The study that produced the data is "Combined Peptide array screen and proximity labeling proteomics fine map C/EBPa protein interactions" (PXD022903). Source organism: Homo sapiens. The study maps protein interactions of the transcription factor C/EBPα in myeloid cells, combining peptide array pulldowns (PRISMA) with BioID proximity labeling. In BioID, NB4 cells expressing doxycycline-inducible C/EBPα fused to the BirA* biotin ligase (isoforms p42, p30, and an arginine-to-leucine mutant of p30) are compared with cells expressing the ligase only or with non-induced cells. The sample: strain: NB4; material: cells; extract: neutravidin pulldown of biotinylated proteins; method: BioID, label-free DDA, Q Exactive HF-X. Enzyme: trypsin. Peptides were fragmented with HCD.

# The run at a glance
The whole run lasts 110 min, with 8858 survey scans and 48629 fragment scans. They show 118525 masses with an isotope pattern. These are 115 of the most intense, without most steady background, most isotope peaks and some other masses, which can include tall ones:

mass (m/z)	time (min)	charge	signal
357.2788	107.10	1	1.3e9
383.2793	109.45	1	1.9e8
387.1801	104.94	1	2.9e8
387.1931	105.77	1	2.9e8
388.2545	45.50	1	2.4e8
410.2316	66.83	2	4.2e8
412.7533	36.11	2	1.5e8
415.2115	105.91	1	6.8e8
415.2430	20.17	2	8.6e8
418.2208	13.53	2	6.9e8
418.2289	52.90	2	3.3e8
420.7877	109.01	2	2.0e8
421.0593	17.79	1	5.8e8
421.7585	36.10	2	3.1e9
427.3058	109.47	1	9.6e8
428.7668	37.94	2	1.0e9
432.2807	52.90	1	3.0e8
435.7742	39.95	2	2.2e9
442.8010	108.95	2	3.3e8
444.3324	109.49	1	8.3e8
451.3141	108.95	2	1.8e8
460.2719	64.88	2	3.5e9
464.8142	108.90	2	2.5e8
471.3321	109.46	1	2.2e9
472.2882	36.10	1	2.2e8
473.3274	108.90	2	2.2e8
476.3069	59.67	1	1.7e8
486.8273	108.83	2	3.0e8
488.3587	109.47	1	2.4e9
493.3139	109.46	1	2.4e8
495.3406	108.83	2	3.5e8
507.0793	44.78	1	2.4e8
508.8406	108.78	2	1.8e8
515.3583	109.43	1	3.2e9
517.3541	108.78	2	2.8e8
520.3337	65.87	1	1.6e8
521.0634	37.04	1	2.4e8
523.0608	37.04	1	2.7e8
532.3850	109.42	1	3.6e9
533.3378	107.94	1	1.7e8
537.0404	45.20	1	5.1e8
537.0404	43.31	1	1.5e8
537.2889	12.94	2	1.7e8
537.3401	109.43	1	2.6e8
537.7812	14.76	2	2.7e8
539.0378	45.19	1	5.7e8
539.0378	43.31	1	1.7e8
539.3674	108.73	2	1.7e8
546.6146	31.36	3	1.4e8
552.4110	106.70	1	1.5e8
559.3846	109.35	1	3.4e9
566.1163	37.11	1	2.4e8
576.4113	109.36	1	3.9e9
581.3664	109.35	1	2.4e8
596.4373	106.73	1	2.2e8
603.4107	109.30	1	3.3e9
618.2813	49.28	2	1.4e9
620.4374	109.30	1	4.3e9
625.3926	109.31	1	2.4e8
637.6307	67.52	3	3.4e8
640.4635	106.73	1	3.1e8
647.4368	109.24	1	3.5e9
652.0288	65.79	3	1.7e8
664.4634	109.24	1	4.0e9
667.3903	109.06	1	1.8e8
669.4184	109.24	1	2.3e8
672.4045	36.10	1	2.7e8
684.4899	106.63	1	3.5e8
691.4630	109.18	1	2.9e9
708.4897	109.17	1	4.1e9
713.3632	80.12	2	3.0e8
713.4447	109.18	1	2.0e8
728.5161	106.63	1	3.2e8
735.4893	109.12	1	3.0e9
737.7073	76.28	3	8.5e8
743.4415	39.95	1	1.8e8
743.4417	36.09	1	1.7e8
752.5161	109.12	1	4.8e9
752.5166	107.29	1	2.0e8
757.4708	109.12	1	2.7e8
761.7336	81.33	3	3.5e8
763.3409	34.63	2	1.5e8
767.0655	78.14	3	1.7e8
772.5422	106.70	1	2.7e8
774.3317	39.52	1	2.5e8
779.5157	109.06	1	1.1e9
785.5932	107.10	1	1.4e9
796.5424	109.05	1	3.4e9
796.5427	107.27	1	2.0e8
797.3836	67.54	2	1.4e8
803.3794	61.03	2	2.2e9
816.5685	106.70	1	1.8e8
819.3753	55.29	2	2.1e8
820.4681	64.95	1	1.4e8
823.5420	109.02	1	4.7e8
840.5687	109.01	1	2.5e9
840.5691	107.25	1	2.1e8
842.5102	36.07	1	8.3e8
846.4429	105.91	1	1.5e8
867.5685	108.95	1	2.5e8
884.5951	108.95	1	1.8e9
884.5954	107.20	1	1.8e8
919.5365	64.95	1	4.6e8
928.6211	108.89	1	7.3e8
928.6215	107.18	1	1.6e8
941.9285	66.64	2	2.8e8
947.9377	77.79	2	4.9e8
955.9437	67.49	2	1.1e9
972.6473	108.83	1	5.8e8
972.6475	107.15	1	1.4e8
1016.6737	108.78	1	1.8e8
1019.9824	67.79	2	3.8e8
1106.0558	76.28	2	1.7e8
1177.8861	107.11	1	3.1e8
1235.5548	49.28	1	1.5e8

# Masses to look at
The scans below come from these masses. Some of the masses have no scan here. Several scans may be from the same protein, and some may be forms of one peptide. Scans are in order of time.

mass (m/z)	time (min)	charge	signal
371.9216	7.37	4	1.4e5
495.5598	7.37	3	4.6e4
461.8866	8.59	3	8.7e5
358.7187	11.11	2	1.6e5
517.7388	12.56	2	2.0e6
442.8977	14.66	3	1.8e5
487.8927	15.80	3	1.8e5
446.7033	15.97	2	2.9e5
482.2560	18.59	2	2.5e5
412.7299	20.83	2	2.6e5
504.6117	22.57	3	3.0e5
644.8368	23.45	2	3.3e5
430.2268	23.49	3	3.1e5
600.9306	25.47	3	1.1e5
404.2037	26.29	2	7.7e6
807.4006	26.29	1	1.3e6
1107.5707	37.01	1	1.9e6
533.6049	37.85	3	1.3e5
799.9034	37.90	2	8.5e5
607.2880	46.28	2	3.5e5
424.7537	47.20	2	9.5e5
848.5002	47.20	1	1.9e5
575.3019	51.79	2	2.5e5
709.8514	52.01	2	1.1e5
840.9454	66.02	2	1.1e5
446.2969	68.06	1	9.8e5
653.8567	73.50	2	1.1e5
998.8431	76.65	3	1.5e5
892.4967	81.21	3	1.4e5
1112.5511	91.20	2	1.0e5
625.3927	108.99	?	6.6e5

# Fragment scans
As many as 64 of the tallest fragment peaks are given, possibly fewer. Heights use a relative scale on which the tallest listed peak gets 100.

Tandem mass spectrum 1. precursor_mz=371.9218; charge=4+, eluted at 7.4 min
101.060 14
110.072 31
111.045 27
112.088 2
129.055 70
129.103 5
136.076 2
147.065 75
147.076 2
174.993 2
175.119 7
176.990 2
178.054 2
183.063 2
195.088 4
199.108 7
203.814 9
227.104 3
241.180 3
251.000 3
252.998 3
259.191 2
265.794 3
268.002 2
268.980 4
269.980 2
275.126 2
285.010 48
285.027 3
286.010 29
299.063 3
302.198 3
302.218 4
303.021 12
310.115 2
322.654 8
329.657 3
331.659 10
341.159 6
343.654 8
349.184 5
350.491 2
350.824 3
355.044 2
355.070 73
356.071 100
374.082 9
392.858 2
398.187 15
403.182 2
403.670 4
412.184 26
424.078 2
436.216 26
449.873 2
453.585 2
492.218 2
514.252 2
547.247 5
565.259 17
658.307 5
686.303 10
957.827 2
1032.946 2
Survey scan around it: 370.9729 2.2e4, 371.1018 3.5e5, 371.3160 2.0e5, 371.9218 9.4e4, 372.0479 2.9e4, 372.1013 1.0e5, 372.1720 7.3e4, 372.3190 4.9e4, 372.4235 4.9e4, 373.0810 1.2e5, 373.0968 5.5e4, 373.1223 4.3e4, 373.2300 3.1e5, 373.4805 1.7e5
Proposed sequence: HGDGYRHPESSSR
How sure: 0.99
From: ATP-dependent RNA helicase DDX42 (DDX42, Q86XP3)
Fragment assignments:
175.12	y1
349.18	y3
436.22	y4
565.26	y5
331.66	y6(2+)
449.87	y12(3+)
195.09	b2
310.12	b3
686.30	b6
343.65	b6(2+)
412.18	b7(2+)
275.13	b7(3+)
350.49	b9(3+)
547.25	y5-H2O
322.65	y6-H2O(2+)
403.18	b7-H2O(2+)
403.67	b7-NH3(2+)
658.31	a6
492.22	int. DGYR
514.25	int. GYRH
110.07	Imm-H
112.09	Imm-R-NH3
136.08	Imm-Y

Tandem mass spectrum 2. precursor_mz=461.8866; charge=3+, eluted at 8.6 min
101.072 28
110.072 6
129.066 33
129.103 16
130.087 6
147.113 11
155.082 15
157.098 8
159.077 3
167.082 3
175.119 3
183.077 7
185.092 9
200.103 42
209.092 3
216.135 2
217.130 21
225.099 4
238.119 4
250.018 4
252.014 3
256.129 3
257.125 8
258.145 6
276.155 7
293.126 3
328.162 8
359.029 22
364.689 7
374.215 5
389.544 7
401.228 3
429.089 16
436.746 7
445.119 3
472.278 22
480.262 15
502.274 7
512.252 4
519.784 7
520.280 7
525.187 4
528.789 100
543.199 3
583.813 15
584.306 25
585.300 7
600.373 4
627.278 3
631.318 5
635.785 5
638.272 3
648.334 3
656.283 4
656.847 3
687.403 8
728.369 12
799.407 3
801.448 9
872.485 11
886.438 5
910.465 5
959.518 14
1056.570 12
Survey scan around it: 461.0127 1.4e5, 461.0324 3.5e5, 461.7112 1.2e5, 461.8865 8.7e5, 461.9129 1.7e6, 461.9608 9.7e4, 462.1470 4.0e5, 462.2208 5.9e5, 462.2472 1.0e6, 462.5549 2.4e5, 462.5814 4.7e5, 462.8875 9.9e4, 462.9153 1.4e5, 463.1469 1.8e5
Proposed sequence: IC(+57.02)SHSAPEQQAR
How sure: 0.90
From: Surfeit locus protein 6 (SURF6, O75683)
Fragment assignments:
175.12	y1
374.22	y3
502.27	y4
631.32	y5
728.37	y6
364.69	y6(2+)
799.41	y7
886.44	y8
512.25	y9(2+)
635.79	y11(2+)
293.13	b5(2+)
656.28	b6
638.27	b6-H2O
101.07	Imm-Q
110.07	Imm-H
Likely also present: AGAQPSANSKPVEK (3+), giving b2 129.07, y1 147.11, b3 200.10, y2 276.16, b4 328.16, y4 472.28, y5 600.37, y6 687.40, y7 801.45, y8 872.49, y9 959.52, y10 1056.57

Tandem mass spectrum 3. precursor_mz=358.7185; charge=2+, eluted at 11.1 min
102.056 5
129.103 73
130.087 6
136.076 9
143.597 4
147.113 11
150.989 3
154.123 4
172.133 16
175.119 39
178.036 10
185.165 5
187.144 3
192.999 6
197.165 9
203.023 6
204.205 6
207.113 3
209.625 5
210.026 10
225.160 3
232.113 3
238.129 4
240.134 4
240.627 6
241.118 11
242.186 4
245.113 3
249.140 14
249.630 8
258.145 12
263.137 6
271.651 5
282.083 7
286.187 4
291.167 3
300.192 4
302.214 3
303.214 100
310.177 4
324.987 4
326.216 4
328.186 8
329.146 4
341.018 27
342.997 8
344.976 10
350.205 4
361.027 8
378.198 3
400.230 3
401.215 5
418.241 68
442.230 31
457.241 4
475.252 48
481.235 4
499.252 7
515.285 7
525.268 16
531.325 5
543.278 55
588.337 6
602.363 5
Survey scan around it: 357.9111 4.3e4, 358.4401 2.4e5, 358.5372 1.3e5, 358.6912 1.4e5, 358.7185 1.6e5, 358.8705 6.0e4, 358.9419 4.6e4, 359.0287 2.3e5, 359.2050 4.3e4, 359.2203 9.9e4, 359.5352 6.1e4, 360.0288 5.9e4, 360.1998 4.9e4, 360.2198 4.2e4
Proposed sequence: KLPSGSK
How sure: 0.85
From: Large ribosomal subunit protein uL2 (RPL8, P62917)
Fragment assignments:
147.11	y1
291.17	y3
378.20	y4
475.25	y5
238.13	y5(2+)
588.34	y6
242.19	b2
129.10	y1-H2O
130.09	y1-NH3
457.24	y5-H2O
225.16	b2-NH3
350.21	p-NH3(2+)

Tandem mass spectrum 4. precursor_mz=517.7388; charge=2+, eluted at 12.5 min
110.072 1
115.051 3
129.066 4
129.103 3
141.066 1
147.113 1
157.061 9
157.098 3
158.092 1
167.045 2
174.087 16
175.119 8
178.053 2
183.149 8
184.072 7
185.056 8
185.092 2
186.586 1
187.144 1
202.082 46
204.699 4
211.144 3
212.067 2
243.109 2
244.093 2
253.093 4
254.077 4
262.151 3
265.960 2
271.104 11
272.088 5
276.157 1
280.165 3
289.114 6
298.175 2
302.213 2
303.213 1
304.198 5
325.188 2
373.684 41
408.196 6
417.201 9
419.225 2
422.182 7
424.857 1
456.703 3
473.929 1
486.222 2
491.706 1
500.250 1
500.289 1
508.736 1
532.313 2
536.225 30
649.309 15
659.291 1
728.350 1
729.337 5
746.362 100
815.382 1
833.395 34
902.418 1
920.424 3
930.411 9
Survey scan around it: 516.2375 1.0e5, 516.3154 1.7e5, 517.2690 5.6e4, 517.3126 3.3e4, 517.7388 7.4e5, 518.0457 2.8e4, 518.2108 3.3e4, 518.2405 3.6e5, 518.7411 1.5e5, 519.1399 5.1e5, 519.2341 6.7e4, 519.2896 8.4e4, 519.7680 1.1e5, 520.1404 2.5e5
Proposed sequence: NSSPINC(+57.02)SR
How sure: 0.99
From: ETS-related transcription factor Elf-2 (ELF2, Q15723)
Fragment assignments:
175.12	y1
262.15	y2
422.18	y3
536.23	y4
649.31	y5
746.36	y6
373.68	y6(2+)
833.40	y7
417.20	y7(2+)
920.42	y8
202.08	b2
289.11	b3
158.09	y1-NH3
728.35	y6-H2O
729.34	y6-NH3
815.38	y7-H2O
408.20	y7-H2O(2+)
902.42	y8-H2O
184.07	b2-H2O
185.06	b2-NH3
271.10	b3-H2O
272.09	b3-NH3
174.09	a2
508.74	p-H2O(2+)
157.10	int. SP-CO
183.15	int. PI-CO
185.09	int. SP
211.14	int. PI
280.17	int. SPI-H2O
298.18	int. SPI
325.19	int. PIN

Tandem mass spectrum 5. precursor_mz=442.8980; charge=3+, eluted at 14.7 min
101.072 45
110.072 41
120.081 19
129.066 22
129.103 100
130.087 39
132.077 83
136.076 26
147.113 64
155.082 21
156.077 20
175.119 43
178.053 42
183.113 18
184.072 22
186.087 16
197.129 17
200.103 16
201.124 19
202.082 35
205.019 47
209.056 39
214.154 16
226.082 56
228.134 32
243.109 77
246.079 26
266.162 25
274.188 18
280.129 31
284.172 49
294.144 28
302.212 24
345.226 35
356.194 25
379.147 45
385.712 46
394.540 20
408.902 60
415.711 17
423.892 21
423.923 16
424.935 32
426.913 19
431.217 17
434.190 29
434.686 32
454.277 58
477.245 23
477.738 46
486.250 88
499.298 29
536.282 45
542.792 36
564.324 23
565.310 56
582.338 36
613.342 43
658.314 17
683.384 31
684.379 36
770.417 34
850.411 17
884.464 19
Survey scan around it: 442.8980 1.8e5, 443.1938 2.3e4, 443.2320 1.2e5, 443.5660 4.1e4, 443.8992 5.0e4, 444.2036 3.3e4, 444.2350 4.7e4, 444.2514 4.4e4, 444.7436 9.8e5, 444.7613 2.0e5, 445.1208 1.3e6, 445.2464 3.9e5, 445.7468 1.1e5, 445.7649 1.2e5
Proposed sequence: NQLSNSTQGLHK
How sure: 0.99
From: Lysine-specific demethylase 6A (KDM6A, O15550)
Fragment assignments:
147.11	y1
284.17	y2
454.28	y4
582.34	y5
683.38	y6
770.42	y7
385.71	y7(2+)
884.46	y8
486.25	y9(2+)
542.79	y10(2+)
243.11	b2
356.19	b3
129.10	y1-H2O
130.09	y1-NH3
266.16	y2-H2O
565.31	y5-NH3
477.25	y9-H2O(2+)
477.74	y9-NH3(2+)
226.08	b2-NH3
101.07	Imm-Q
110.07	Imm-H

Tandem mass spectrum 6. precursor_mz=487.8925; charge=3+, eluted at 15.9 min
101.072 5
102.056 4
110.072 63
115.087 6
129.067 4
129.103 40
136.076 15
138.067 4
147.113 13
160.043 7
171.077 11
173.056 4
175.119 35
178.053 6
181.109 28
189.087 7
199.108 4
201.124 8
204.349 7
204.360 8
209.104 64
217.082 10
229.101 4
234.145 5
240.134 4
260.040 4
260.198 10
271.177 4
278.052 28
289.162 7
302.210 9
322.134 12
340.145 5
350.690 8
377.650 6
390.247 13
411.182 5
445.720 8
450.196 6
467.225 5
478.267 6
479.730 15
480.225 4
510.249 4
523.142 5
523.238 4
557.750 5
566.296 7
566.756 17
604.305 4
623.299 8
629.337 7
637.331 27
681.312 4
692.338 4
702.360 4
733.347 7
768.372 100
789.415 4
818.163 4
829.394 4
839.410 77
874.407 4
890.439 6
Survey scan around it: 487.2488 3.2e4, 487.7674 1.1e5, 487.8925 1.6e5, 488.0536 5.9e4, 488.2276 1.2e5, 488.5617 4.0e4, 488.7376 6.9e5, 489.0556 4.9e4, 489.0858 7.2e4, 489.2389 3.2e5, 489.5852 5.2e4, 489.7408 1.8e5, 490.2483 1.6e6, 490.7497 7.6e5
Proposed sequence: TDLSSEHFSHSSK
How sure: 0.99
From: Sperm-associated antigen 5 (SPAG5, Q96R06)
Fragment assignments:
147.11	y1
234.15	y2
692.34	y6
829.39	y7
523.24	y9(2+)
566.76	y10(2+)
623.30	y11(2+)
217.08	b2
129.10	y1-H2O
557.75	y10-H2O(2+)
450.20	b8-H2O(2+)
189.09	a2
102.06	Imm-E
110.07	Imm-H
Likely also present: HAMAVYER (2+), giving y1 175.12, b2 209.10, b3 340.15, b4 411.18, y3 467.23, b5 510.25, y4 566.30, y5 637.33, y6 768.37, y7 839.41

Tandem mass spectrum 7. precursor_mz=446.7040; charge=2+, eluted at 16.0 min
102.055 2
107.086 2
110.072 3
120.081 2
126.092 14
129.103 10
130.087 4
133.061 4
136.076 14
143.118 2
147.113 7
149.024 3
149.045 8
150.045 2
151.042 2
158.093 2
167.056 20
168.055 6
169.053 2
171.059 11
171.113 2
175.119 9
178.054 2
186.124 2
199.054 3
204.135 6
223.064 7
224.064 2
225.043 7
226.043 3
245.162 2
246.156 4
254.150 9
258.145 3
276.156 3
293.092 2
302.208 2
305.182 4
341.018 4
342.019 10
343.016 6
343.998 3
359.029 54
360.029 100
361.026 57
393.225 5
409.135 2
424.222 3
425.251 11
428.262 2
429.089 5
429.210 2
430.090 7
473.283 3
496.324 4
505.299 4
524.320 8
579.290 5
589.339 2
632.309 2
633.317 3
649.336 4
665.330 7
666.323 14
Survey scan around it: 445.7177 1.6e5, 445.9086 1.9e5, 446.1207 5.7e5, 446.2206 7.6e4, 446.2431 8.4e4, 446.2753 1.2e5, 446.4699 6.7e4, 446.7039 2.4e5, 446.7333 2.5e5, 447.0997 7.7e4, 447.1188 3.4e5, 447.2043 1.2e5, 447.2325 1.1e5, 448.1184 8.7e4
Proposed sequence: no confident match

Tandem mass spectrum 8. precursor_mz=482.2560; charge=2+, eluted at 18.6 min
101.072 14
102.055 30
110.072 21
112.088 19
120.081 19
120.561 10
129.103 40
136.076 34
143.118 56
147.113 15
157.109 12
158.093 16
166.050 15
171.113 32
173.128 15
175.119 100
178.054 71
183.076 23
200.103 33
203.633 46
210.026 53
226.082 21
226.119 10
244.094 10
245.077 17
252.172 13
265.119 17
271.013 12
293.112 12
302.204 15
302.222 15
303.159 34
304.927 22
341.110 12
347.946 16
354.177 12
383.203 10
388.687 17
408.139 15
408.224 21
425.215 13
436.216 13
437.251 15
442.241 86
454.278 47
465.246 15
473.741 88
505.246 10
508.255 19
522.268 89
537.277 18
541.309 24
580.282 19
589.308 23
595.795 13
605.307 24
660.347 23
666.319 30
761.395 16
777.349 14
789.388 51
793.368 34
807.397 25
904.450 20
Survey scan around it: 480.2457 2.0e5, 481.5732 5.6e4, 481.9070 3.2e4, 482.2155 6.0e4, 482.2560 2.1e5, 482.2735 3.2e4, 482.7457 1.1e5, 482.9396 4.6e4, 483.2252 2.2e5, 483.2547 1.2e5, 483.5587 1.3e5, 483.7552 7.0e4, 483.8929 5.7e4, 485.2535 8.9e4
Proposed sequence: RAVDFAER
How sure: 0.98
From: Large ribosomal subunit protein uL2 (RPL8, P62917)
Fragment assignments:
175.12	y1
522.27	y4
807.40	y7
442.24	b4
589.31	b5
660.35	b6
789.39	b7
157.11	y1-H2O
158.09	y1-NH3
505.25	y4-NH3
425.22	b4-NH3
761.40	a7
473.74	p-NH3(2+)
102.06	Imm-E
112.09	Imm-R-NH3
120.08	Imm-F

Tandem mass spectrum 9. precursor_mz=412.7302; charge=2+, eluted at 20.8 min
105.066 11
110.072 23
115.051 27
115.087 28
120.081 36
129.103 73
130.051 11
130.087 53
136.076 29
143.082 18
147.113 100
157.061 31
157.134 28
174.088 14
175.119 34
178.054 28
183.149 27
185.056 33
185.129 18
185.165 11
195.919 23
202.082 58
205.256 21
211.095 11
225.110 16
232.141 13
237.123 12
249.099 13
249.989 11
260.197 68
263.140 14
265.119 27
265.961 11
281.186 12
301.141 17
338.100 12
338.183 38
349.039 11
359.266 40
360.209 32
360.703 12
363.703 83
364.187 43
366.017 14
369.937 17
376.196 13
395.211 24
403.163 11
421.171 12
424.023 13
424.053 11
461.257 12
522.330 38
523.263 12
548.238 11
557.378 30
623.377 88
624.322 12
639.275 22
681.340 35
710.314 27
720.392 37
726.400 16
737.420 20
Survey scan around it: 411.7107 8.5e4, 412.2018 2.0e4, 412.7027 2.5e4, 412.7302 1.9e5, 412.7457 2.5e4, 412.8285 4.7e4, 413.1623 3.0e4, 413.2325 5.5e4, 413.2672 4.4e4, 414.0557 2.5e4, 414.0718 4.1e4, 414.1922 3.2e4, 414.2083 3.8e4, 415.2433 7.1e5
Proposed sequence: SNTYVIK
How sure: 0.99
From: Protein lin-37 homolog (LIN37, Q96GY3)
Fragment assignments:
147.11	y1
260.20	y2
359.27	y3
522.33	y4
623.38	y5
737.42	y6
202.08	b2
129.10	y1-H2O
130.09	y1-NH3
720.39	y6-NH3
360.21	y6-H2O(2+)
360.70	y6-NH3(2+)
185.06	b2-NH3
548.24	b5-NH3
174.09	a2
364.19	int. TYV
136.08	Imm-Y

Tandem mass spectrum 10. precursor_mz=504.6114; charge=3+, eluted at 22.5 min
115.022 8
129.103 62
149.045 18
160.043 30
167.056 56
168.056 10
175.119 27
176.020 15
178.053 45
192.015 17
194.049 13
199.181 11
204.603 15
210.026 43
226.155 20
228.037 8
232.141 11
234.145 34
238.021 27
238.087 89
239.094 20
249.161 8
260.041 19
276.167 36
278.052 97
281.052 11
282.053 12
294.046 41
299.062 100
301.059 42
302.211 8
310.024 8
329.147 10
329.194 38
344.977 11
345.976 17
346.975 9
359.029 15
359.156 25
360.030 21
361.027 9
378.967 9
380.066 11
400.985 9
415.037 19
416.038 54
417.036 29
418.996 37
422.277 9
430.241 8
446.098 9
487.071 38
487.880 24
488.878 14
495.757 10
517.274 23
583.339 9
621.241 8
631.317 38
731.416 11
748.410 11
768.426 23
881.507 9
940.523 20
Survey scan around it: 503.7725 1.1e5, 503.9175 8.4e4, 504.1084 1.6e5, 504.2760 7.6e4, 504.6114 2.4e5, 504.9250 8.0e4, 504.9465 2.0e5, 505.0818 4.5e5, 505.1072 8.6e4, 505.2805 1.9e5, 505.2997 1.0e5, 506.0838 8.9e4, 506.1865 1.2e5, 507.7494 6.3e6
Proposed sequence: SGTTPKPVINSTPGR
How sure: 0.90
From: Cell division cycle 5-like protein (CDC5L, Q99459)
Fragment assignments:
175.12	y1
232.14	y2
329.19	y3
430.24	y4
517.27	y5
631.32	y6
940.52	y9
583.34	y11(2+)
768.43	b8
881.51	b9
329.15	b4-H2O

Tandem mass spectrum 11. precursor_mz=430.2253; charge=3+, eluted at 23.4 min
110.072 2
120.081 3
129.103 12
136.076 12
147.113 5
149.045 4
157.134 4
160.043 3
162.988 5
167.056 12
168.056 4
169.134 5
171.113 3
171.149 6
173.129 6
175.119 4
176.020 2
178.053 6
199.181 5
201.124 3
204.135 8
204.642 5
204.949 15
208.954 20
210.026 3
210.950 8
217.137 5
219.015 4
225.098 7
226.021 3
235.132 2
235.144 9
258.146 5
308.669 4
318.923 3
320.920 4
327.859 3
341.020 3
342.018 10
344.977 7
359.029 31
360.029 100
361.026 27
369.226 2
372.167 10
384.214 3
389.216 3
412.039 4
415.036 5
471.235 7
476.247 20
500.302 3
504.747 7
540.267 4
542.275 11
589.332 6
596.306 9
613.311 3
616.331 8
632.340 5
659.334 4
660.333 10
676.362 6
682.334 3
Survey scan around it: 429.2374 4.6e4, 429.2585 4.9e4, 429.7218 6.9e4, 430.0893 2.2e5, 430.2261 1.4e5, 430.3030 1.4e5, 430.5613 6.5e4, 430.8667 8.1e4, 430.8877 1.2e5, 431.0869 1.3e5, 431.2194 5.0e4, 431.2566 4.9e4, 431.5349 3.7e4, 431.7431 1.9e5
Proposed sequence: SHFVAASLSNQK
How sure: 0.99
From: ATP-dependent RNA helicase DDX42 (DDX42, Q86XP3)
Fragment assignments:
147.11	y1
389.22	y3
476.25	y4
589.33	y5
676.36	y6
225.10	b2
372.17	b3
471.24	b4
542.28	b5
613.31	b6
129.10	y1-H2O
258.15	y2-NH3
659.33	y6-NH3
682.33	b7-H2O
110.07	Imm-H
120.08	Imm-F

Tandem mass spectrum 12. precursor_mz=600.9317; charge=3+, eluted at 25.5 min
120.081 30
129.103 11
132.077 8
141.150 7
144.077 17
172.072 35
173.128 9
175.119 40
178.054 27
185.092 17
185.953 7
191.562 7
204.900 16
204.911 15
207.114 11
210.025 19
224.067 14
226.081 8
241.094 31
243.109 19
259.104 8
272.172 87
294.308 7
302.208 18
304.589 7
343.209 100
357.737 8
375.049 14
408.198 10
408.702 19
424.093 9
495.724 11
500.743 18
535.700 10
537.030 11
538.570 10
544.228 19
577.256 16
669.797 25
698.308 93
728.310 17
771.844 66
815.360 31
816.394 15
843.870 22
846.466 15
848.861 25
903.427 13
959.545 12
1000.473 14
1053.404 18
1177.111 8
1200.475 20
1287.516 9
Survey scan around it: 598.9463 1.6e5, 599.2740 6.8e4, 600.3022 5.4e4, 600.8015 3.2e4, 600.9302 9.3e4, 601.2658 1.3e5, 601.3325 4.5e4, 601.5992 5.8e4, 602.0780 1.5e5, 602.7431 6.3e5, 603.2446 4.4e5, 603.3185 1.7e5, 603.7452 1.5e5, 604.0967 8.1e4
Proposed sequence: NGSFGGQYSEC(+57.02)RDPAR
How sure: 0.99
From: A-kinase anchor protein 8 (AKAP8, O43823)
Fragment assignments:
175.12	y1
343.21	y3
495.72	y8(2+)
577.26	y9(2+)
669.80	y11(2+)
698.31	y12(2+)
771.84	y13(2+)
815.36	y14(2+)
843.87	y15(2+)
172.07	b2
259.10	b3
241.09	b3-H2O
144.08	a2
243.11	int. GGQ
120.08	Imm-F

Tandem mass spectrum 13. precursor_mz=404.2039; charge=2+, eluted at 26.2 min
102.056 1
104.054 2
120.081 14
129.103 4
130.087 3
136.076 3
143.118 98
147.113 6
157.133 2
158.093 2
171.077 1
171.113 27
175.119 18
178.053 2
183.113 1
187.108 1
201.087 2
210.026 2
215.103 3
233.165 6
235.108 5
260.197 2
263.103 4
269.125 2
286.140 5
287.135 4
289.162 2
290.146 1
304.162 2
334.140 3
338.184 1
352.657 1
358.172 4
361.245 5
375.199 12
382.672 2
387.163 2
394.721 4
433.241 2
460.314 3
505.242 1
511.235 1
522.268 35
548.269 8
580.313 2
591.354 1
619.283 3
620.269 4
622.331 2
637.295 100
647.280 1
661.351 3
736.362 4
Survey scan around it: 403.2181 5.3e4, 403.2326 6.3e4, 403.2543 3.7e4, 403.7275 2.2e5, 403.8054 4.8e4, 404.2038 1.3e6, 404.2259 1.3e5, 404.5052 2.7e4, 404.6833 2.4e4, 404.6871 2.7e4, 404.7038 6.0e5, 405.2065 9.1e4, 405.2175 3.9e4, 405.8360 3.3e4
Against scan 8, this peptide measures about 156.10 Da lighter. The peaks in common include that scan's y1 and y4. Shifted by that mass: that scan's b4 to 286.14 (b3 here).
Proposed sequence: AVDFAER
How sure: 0.99
From: Large ribosomal subunit protein uL2 (RPL8, P62917)
Fragment assignments:
175.12	y1
304.16	y2
375.20	y3
522.27	y4
637.30	y5
736.36	y6
171.11	b2
286.14	b3
158.09	y1-NH3
287.14	y2-NH3
358.17	y3-NH3
505.24	y4-NH3
619.28	y5-H2O
620.27	y5-NH3
143.12	a2
187.11	int. VD-CO
201.09	int. AE
215.10	int. VD
235.11	int. DF-CO
263.10	int. DF
334.14	int. DFA
102.06	Imm-E
120.08	Imm-F

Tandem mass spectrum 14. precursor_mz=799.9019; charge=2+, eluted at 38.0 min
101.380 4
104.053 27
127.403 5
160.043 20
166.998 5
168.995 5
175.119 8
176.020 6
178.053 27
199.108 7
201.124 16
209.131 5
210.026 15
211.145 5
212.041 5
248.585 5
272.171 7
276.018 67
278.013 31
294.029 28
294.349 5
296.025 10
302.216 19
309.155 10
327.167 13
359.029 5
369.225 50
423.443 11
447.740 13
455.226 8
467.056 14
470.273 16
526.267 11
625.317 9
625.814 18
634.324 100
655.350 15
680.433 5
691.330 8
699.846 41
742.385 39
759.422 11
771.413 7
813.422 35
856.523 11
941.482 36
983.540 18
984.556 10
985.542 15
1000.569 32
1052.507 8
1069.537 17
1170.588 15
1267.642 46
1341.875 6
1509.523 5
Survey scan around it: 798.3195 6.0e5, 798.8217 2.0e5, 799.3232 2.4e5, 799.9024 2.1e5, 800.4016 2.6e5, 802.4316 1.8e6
Proposed sequence: LSMPTQQASGQTPPR
How sure: 0.99
From: ETS-related transcription factor Elf-2 (ELF2, Q15723)
Fragment assignments:
175.12	y1
272.17	y2
369.23	y3
470.27	y4
655.35	y6
742.39	y7
813.42	y8
941.48	y9
1069.54	y10
1170.59	y11
1267.64	y12
634.32	y12(2+)
699.85	y13(2+)
201.12	b2
1052.51	y10-NH3
526.27	y10-H2O(2+)
625.32	y12-H2O(2+)
625.81	y12-NH3(2+)
691.33	y13-NH3(2+)
199.11	int. PT
309.16	int. PTQ-H2O
327.17	int. PTQ
455.23	int. PTQQ
104.05	Imm-M

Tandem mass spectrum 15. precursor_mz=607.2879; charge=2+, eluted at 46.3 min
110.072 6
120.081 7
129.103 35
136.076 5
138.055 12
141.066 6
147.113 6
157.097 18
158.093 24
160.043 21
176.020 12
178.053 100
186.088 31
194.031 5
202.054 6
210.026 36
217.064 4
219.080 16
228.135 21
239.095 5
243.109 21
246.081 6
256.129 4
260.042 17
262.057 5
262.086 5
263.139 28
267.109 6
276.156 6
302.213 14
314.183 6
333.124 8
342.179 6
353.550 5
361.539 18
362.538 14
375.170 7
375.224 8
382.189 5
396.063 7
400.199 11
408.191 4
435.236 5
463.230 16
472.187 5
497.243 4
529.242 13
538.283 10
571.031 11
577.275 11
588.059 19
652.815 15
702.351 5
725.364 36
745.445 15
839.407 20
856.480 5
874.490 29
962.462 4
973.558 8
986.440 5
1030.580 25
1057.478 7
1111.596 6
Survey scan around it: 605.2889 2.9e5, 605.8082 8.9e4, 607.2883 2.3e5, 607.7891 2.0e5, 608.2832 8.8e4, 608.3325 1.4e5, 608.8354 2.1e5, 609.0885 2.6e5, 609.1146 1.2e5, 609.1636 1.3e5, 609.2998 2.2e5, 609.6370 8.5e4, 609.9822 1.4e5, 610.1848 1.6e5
Proposed sequence: GVAM(+15.99)NPVEHPF
How sure: 0.99
From: Large ribosomal subunit protein uL2 (RPL8, P62917)
Fragment assignments:
263.14	y2
400.20	y3
529.24	y4
725.36	y6
839.41	y7
986.44	y8
1057.48	y9
157.10	b2
228.14	b3
375.17	b4
382.19	y3-H2O
472.19	b5-NH3
129.10	a2
333.12	int. AM(+15.99)N
463.23	int. PVEH
110.07	Imm-H
120.08	Imm-F

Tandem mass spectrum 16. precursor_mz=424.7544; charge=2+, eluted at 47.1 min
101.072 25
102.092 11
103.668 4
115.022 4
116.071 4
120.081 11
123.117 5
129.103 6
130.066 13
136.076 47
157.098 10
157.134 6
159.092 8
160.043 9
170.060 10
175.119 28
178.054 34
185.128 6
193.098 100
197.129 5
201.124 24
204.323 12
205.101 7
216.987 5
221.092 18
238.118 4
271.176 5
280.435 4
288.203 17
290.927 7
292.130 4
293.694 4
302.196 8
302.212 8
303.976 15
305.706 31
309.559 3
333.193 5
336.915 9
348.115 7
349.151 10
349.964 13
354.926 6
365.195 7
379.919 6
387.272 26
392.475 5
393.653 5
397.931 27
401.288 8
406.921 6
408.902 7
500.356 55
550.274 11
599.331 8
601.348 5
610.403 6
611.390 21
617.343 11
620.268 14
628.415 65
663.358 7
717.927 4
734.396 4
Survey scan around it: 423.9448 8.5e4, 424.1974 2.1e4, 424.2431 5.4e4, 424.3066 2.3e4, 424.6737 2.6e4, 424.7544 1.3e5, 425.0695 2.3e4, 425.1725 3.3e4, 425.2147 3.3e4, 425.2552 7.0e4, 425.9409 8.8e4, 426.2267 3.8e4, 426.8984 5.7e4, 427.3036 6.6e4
Proposed sequence: YGAGIVLR
How sure: 0.98
From: Sorting and assembly machinery component 50 homolog (SAMM50, Q9Y512)
Fragment assignments:
175.12	y1
288.20	y2
387.27	y3
500.36	y4
628.42	y6
221.09	b2
292.13	b3
349.15	b4
271.18	y2-NH3
611.39	y6-NH3
193.10	a2
136.08	Imm-Y

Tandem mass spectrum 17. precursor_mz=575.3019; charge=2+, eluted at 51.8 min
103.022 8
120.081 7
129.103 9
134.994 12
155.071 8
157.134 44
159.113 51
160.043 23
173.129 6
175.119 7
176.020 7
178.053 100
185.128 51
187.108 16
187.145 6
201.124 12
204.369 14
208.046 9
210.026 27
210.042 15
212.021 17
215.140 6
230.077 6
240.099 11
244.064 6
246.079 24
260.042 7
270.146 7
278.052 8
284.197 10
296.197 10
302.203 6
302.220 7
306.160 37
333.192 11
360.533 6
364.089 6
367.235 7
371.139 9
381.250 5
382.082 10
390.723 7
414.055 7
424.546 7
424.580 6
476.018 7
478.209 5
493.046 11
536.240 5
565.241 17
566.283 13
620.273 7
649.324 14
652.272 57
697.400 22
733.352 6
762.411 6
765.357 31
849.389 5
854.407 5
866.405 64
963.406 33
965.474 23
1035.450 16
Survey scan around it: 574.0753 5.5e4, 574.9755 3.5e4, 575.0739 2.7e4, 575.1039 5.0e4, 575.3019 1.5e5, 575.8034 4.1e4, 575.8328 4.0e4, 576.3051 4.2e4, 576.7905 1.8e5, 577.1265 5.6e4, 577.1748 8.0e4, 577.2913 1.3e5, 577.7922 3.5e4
Proposed sequence: ALVTLSSGDMR
How sure: 0.99
From: Replication factor C subunit 5 (RFC5, P40937)
Fragment assignments:
175.12	y1
306.16	y2
478.21	y4
565.24	y5
652.27	y6
765.36	y7
866.41	y8
965.47	y9
185.13	b2
284.20	b3
367.24	b4-H2O
157.13	a2

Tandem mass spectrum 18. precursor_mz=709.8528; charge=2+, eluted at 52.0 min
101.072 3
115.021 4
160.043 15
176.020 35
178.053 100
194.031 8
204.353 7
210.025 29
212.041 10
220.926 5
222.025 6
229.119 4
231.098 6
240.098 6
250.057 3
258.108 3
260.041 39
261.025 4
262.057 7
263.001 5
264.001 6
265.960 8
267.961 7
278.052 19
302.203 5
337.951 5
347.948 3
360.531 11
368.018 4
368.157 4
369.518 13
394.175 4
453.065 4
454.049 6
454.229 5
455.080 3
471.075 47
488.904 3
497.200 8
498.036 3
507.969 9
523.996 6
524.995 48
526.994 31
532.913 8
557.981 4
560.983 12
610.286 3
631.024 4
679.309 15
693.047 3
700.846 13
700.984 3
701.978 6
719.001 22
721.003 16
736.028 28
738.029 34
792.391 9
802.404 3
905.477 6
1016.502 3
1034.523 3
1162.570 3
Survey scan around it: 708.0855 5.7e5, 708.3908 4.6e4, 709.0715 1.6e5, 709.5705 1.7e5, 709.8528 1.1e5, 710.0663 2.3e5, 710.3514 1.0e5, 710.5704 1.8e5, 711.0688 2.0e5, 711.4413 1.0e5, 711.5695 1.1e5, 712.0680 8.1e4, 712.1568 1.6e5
Proposed sequence: QQQELLGLDC(+57.02)SK
How sure: 0.90
From: Dehydrodolichyl diphosphate synthase complex subunit NUS1 (NUS1, Q96E22)
Fragment assignments:
394.18	y3
679.31	y6
792.39	y7
905.48	y8
1034.52	y9
1162.57	y10
1016.50	y9-H2O
240.10	b2-NH3
368.16	b3-NH3
497.20	b4-NH3
610.29	b5-NH3
101.07	a1
700.85	p-H2O(2+)

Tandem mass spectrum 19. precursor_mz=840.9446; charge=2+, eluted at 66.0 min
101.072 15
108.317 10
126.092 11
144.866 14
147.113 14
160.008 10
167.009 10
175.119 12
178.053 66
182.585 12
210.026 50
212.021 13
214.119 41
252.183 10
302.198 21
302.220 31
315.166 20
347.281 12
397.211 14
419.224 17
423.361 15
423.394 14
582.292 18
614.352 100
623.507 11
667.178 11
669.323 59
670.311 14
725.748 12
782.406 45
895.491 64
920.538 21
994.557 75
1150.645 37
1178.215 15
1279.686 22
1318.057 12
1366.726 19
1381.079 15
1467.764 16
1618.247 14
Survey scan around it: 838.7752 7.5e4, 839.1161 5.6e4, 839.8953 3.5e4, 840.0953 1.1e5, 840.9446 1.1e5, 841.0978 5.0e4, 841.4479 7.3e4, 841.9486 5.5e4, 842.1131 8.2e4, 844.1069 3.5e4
Proposed sequence: VNTSEGVVLLSYSGQK
How sure: 0.99
From: Msx2-interacting protein (SPEN, Q96T58)
Fragment assignments:
147.11	y1
419.22	y4
582.29	y5
669.32	y6
782.41	y7
895.49	y8
994.56	y9
1150.65	y11
1279.69	y12
1366.73	y13
1467.76	y14
214.12	b2
315.17	b3
670.31	b7-NH3
101.07	Imm-Q

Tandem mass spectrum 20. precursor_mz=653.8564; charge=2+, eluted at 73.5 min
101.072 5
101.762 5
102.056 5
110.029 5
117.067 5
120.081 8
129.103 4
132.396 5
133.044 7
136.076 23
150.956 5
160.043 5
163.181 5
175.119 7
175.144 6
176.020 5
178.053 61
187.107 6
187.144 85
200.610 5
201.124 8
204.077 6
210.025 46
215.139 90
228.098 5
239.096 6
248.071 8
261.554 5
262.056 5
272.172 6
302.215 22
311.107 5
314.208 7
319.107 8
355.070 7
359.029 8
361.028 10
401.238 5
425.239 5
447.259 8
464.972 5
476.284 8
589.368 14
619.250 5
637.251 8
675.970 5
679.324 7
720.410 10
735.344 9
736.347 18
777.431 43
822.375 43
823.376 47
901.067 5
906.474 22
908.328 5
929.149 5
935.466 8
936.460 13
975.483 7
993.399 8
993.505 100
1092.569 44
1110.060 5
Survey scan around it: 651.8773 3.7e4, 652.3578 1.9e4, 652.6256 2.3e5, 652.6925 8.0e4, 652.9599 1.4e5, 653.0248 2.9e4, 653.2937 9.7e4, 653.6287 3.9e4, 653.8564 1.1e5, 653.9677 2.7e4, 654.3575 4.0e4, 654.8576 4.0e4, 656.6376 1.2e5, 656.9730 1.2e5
Proposed sequence: TLVSEGMLTSLR
How sure: 0.99
From: HMG box transcription factor BBX (BBX, Q8WY36)
Fragment assignments:
175.12	y1
476.28	y4
589.37	y5
720.41	y6
777.43	y7
906.47	y8
993.51	y9
1092.57	y10
215.14	b2
314.21	b3
401.24	b4
187.14	a2
187.11	int. VS
201.12	int. SL
102.06	Imm-E

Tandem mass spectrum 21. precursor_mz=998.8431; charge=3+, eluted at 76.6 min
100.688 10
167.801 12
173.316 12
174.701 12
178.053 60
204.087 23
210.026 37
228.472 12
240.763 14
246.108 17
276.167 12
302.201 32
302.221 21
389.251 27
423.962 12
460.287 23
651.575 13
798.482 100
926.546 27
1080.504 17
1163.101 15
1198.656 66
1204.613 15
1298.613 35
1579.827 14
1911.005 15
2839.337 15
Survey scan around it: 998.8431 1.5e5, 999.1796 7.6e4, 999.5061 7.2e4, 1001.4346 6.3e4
Proposed sequence: STGIPNGPTADSSLPTNSVSGQQPQLALTR
How sure: 0.90
From: Lysine-specific demethylase 6A (KDM6A, O15550)
Fragment assignments:
276.17	y2
389.25	y3
460.29	y4
798.48	y7
926.55	y8
1198.66	y11
246.11	b3
1298.61	b14
1204.61	y24-NH3(2+)
1080.50	b12-H2O

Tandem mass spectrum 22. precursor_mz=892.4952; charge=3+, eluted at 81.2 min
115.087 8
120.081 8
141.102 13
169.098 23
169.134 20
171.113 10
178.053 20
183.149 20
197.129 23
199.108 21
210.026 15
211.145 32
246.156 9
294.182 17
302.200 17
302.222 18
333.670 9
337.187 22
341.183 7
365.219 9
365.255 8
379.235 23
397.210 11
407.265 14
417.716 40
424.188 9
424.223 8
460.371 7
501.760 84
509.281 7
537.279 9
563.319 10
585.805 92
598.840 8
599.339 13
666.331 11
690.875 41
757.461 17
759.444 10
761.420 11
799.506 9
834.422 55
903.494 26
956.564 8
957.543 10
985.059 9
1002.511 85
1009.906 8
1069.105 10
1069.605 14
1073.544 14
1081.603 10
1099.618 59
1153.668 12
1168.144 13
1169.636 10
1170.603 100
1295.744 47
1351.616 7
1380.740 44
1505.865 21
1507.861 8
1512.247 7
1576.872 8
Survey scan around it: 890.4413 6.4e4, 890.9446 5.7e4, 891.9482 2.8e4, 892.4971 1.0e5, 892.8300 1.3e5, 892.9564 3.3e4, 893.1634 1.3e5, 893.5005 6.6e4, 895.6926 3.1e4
Proposed sequence: AAPTPTPAPVPVPVPLPAPAPAPHGEAR
How sure: 0.90
From: Msx2-interacting protein (SPEN, Q96T58)
Fragment assignments:
246.16	y2
666.33	y6
333.67	y6(2+)
834.42	y8
417.72	y8(2+)
1002.51	y10
501.76	y10(2+)
1073.54	y11
537.28	y11(2+)
1170.60	y12
585.81	y12(2+)
1380.74	y14
690.88	y14(2+)
1576.87	y16
985.06	y20(2+)
1069.11	y22(2+)
1168.14	y24(2+)
341.18	b4
903.49	b10
1099.62	b12
1295.74	b14
1505.87	b16
1081.60	b12-H2O
115.09	a2
141.10	int. AP-CO
169.10	int. AP
169.13	int. PV-CO
171.11	int. PT-CO
183.15	int. PL-CO
197.13	int. PV
199.11	int. PT
211.15	int. PL
294.18	int. PVP
337.19	int. PAPA
365.22	int. PAPV
379.24	int. PLPA
397.21	int. PTPT
407.27	int. PVPL
563.32	int. PTPAPV
1069.61	y22(2+) 13C

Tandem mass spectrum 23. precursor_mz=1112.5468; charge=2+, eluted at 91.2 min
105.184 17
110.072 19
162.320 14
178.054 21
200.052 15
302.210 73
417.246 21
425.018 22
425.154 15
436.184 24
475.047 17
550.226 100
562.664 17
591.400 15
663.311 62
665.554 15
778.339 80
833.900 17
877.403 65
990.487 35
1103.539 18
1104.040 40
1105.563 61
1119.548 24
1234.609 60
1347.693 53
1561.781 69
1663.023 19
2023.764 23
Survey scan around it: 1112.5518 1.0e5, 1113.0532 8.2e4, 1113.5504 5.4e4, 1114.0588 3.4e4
Proposed sequence: RM(+15.99)KTSEQINENIC(+57.02)VSLER with an M+1 precursor
How sure: 0.55
Could also be: NSKRTHEHEITMPNQM(+15.99)VR - 0.10; RM(+15.99)KTSEQIN(+0.98)ENIC(+57.02)VSLER - 0.05
From: Activating transcription factor 7-interacting protein 2 (ATF7IP2, Q5U623), if the peptide is right
Fragment assignments (best match):
417.25	y3
1119.55	y9
877.40	b7
990.49	b8
1103.54	p-NH3(2+)
1104.04	p-NH3(2+) 13C

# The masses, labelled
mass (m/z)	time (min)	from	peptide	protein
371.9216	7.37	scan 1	HGDGYRHPESSSR	DDX42
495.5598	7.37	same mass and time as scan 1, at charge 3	HGDGYRHPESSSR	DDX42
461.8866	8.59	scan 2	IC(+57.02)SHSAPEQQAR	SURF6
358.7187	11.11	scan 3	KLPSGSK	RPL8
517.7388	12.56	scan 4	NSSPINC(+57.02)SR	ELF2
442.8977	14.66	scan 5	NQLSNSTQGLHK	KDM6A
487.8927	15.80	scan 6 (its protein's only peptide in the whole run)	TDLSSEHFSHSSK	SPAG5 (rests on one peptide)
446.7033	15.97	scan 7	unknown	-
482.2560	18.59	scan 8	RAVDFAER	RPL8
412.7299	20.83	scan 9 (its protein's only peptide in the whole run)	SNTYVIK	LIN37 (rests on one peptide)
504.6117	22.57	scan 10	SGTTPKPVINSTPGR	CDC5L
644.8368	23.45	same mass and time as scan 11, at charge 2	SHFVAASLSNQK	DDX42
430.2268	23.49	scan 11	SHFVAASLSNQK	DDX42
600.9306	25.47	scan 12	NGSFGGQYSEC(+57.02)RDPAR	AKAP8
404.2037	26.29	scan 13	AVDFAER	RPL8
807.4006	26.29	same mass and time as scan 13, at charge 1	AVDFAER	RPL8
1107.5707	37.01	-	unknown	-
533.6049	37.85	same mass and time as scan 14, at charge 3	LSMPTQQASGQTPPR	ELF2
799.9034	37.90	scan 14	LSMPTQQASGQTPPR	ELF2
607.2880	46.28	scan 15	GVAM(+15.99)NPVEHPF	RPL8
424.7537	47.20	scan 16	YGAGIVLR	SAMM50
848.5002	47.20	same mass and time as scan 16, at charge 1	YGAGIVLR	SAMM50
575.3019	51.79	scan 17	ALVTLSSGDMR	RFC5
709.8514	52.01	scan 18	QQQELLGLDC(+57.02)SK	NUS1
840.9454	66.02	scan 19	VNTSEGVVLLSYSGQK	SPEN
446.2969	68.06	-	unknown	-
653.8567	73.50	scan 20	TLVSEGMLTSLR	BBX
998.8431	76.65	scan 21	STGIPNGPTADSSLPTNSVSGQQPQLALTR	KDM6A
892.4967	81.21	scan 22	AAPTPTPAPVPVPVPLPAPAPAPHGEAR	SPEN
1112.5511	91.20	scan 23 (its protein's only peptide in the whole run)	RM(+15.99)KTSEQINENIC(+57.02)VSLER with an M+1 precursor (uncertain)	ATF7IP2, if the peptide is right (rests on one peptide)
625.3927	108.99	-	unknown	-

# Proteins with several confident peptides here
- Scans 1 and 11: 2 peptides of ATP-dependent RNA helicase DDX42 (DDX42, Q86XP3). These scans cover residues 709-720 and 840-852 of its 938 residues.
- Scans 3, 8, 13 and 15: 4 peptides of Large ribosomal subunit protein uL2 (RPL8, P62917). These scans cover residues 30-37, 149-155 and 201-211 of its 257 residues.
- Scans 4 and 14: 2 peptides of ETS-related transcription factor Elf-2 (ELF2, Q15723). These scans cover residues 342-350 and 510-524 of its 593 residues.
- Scans 5 and 21: 2 peptides of Lysine-specific demethylase 6A (KDM6A, O15550). These scans cover residues 520-549 and 634-645 of its 1401 residues.
- Scans 19 and 22: 2 peptides of Msx2-interacting protein (SPEN, Q96T58). These scans cover residues 2808-2823 and 3241-3268 of its 3664 residues.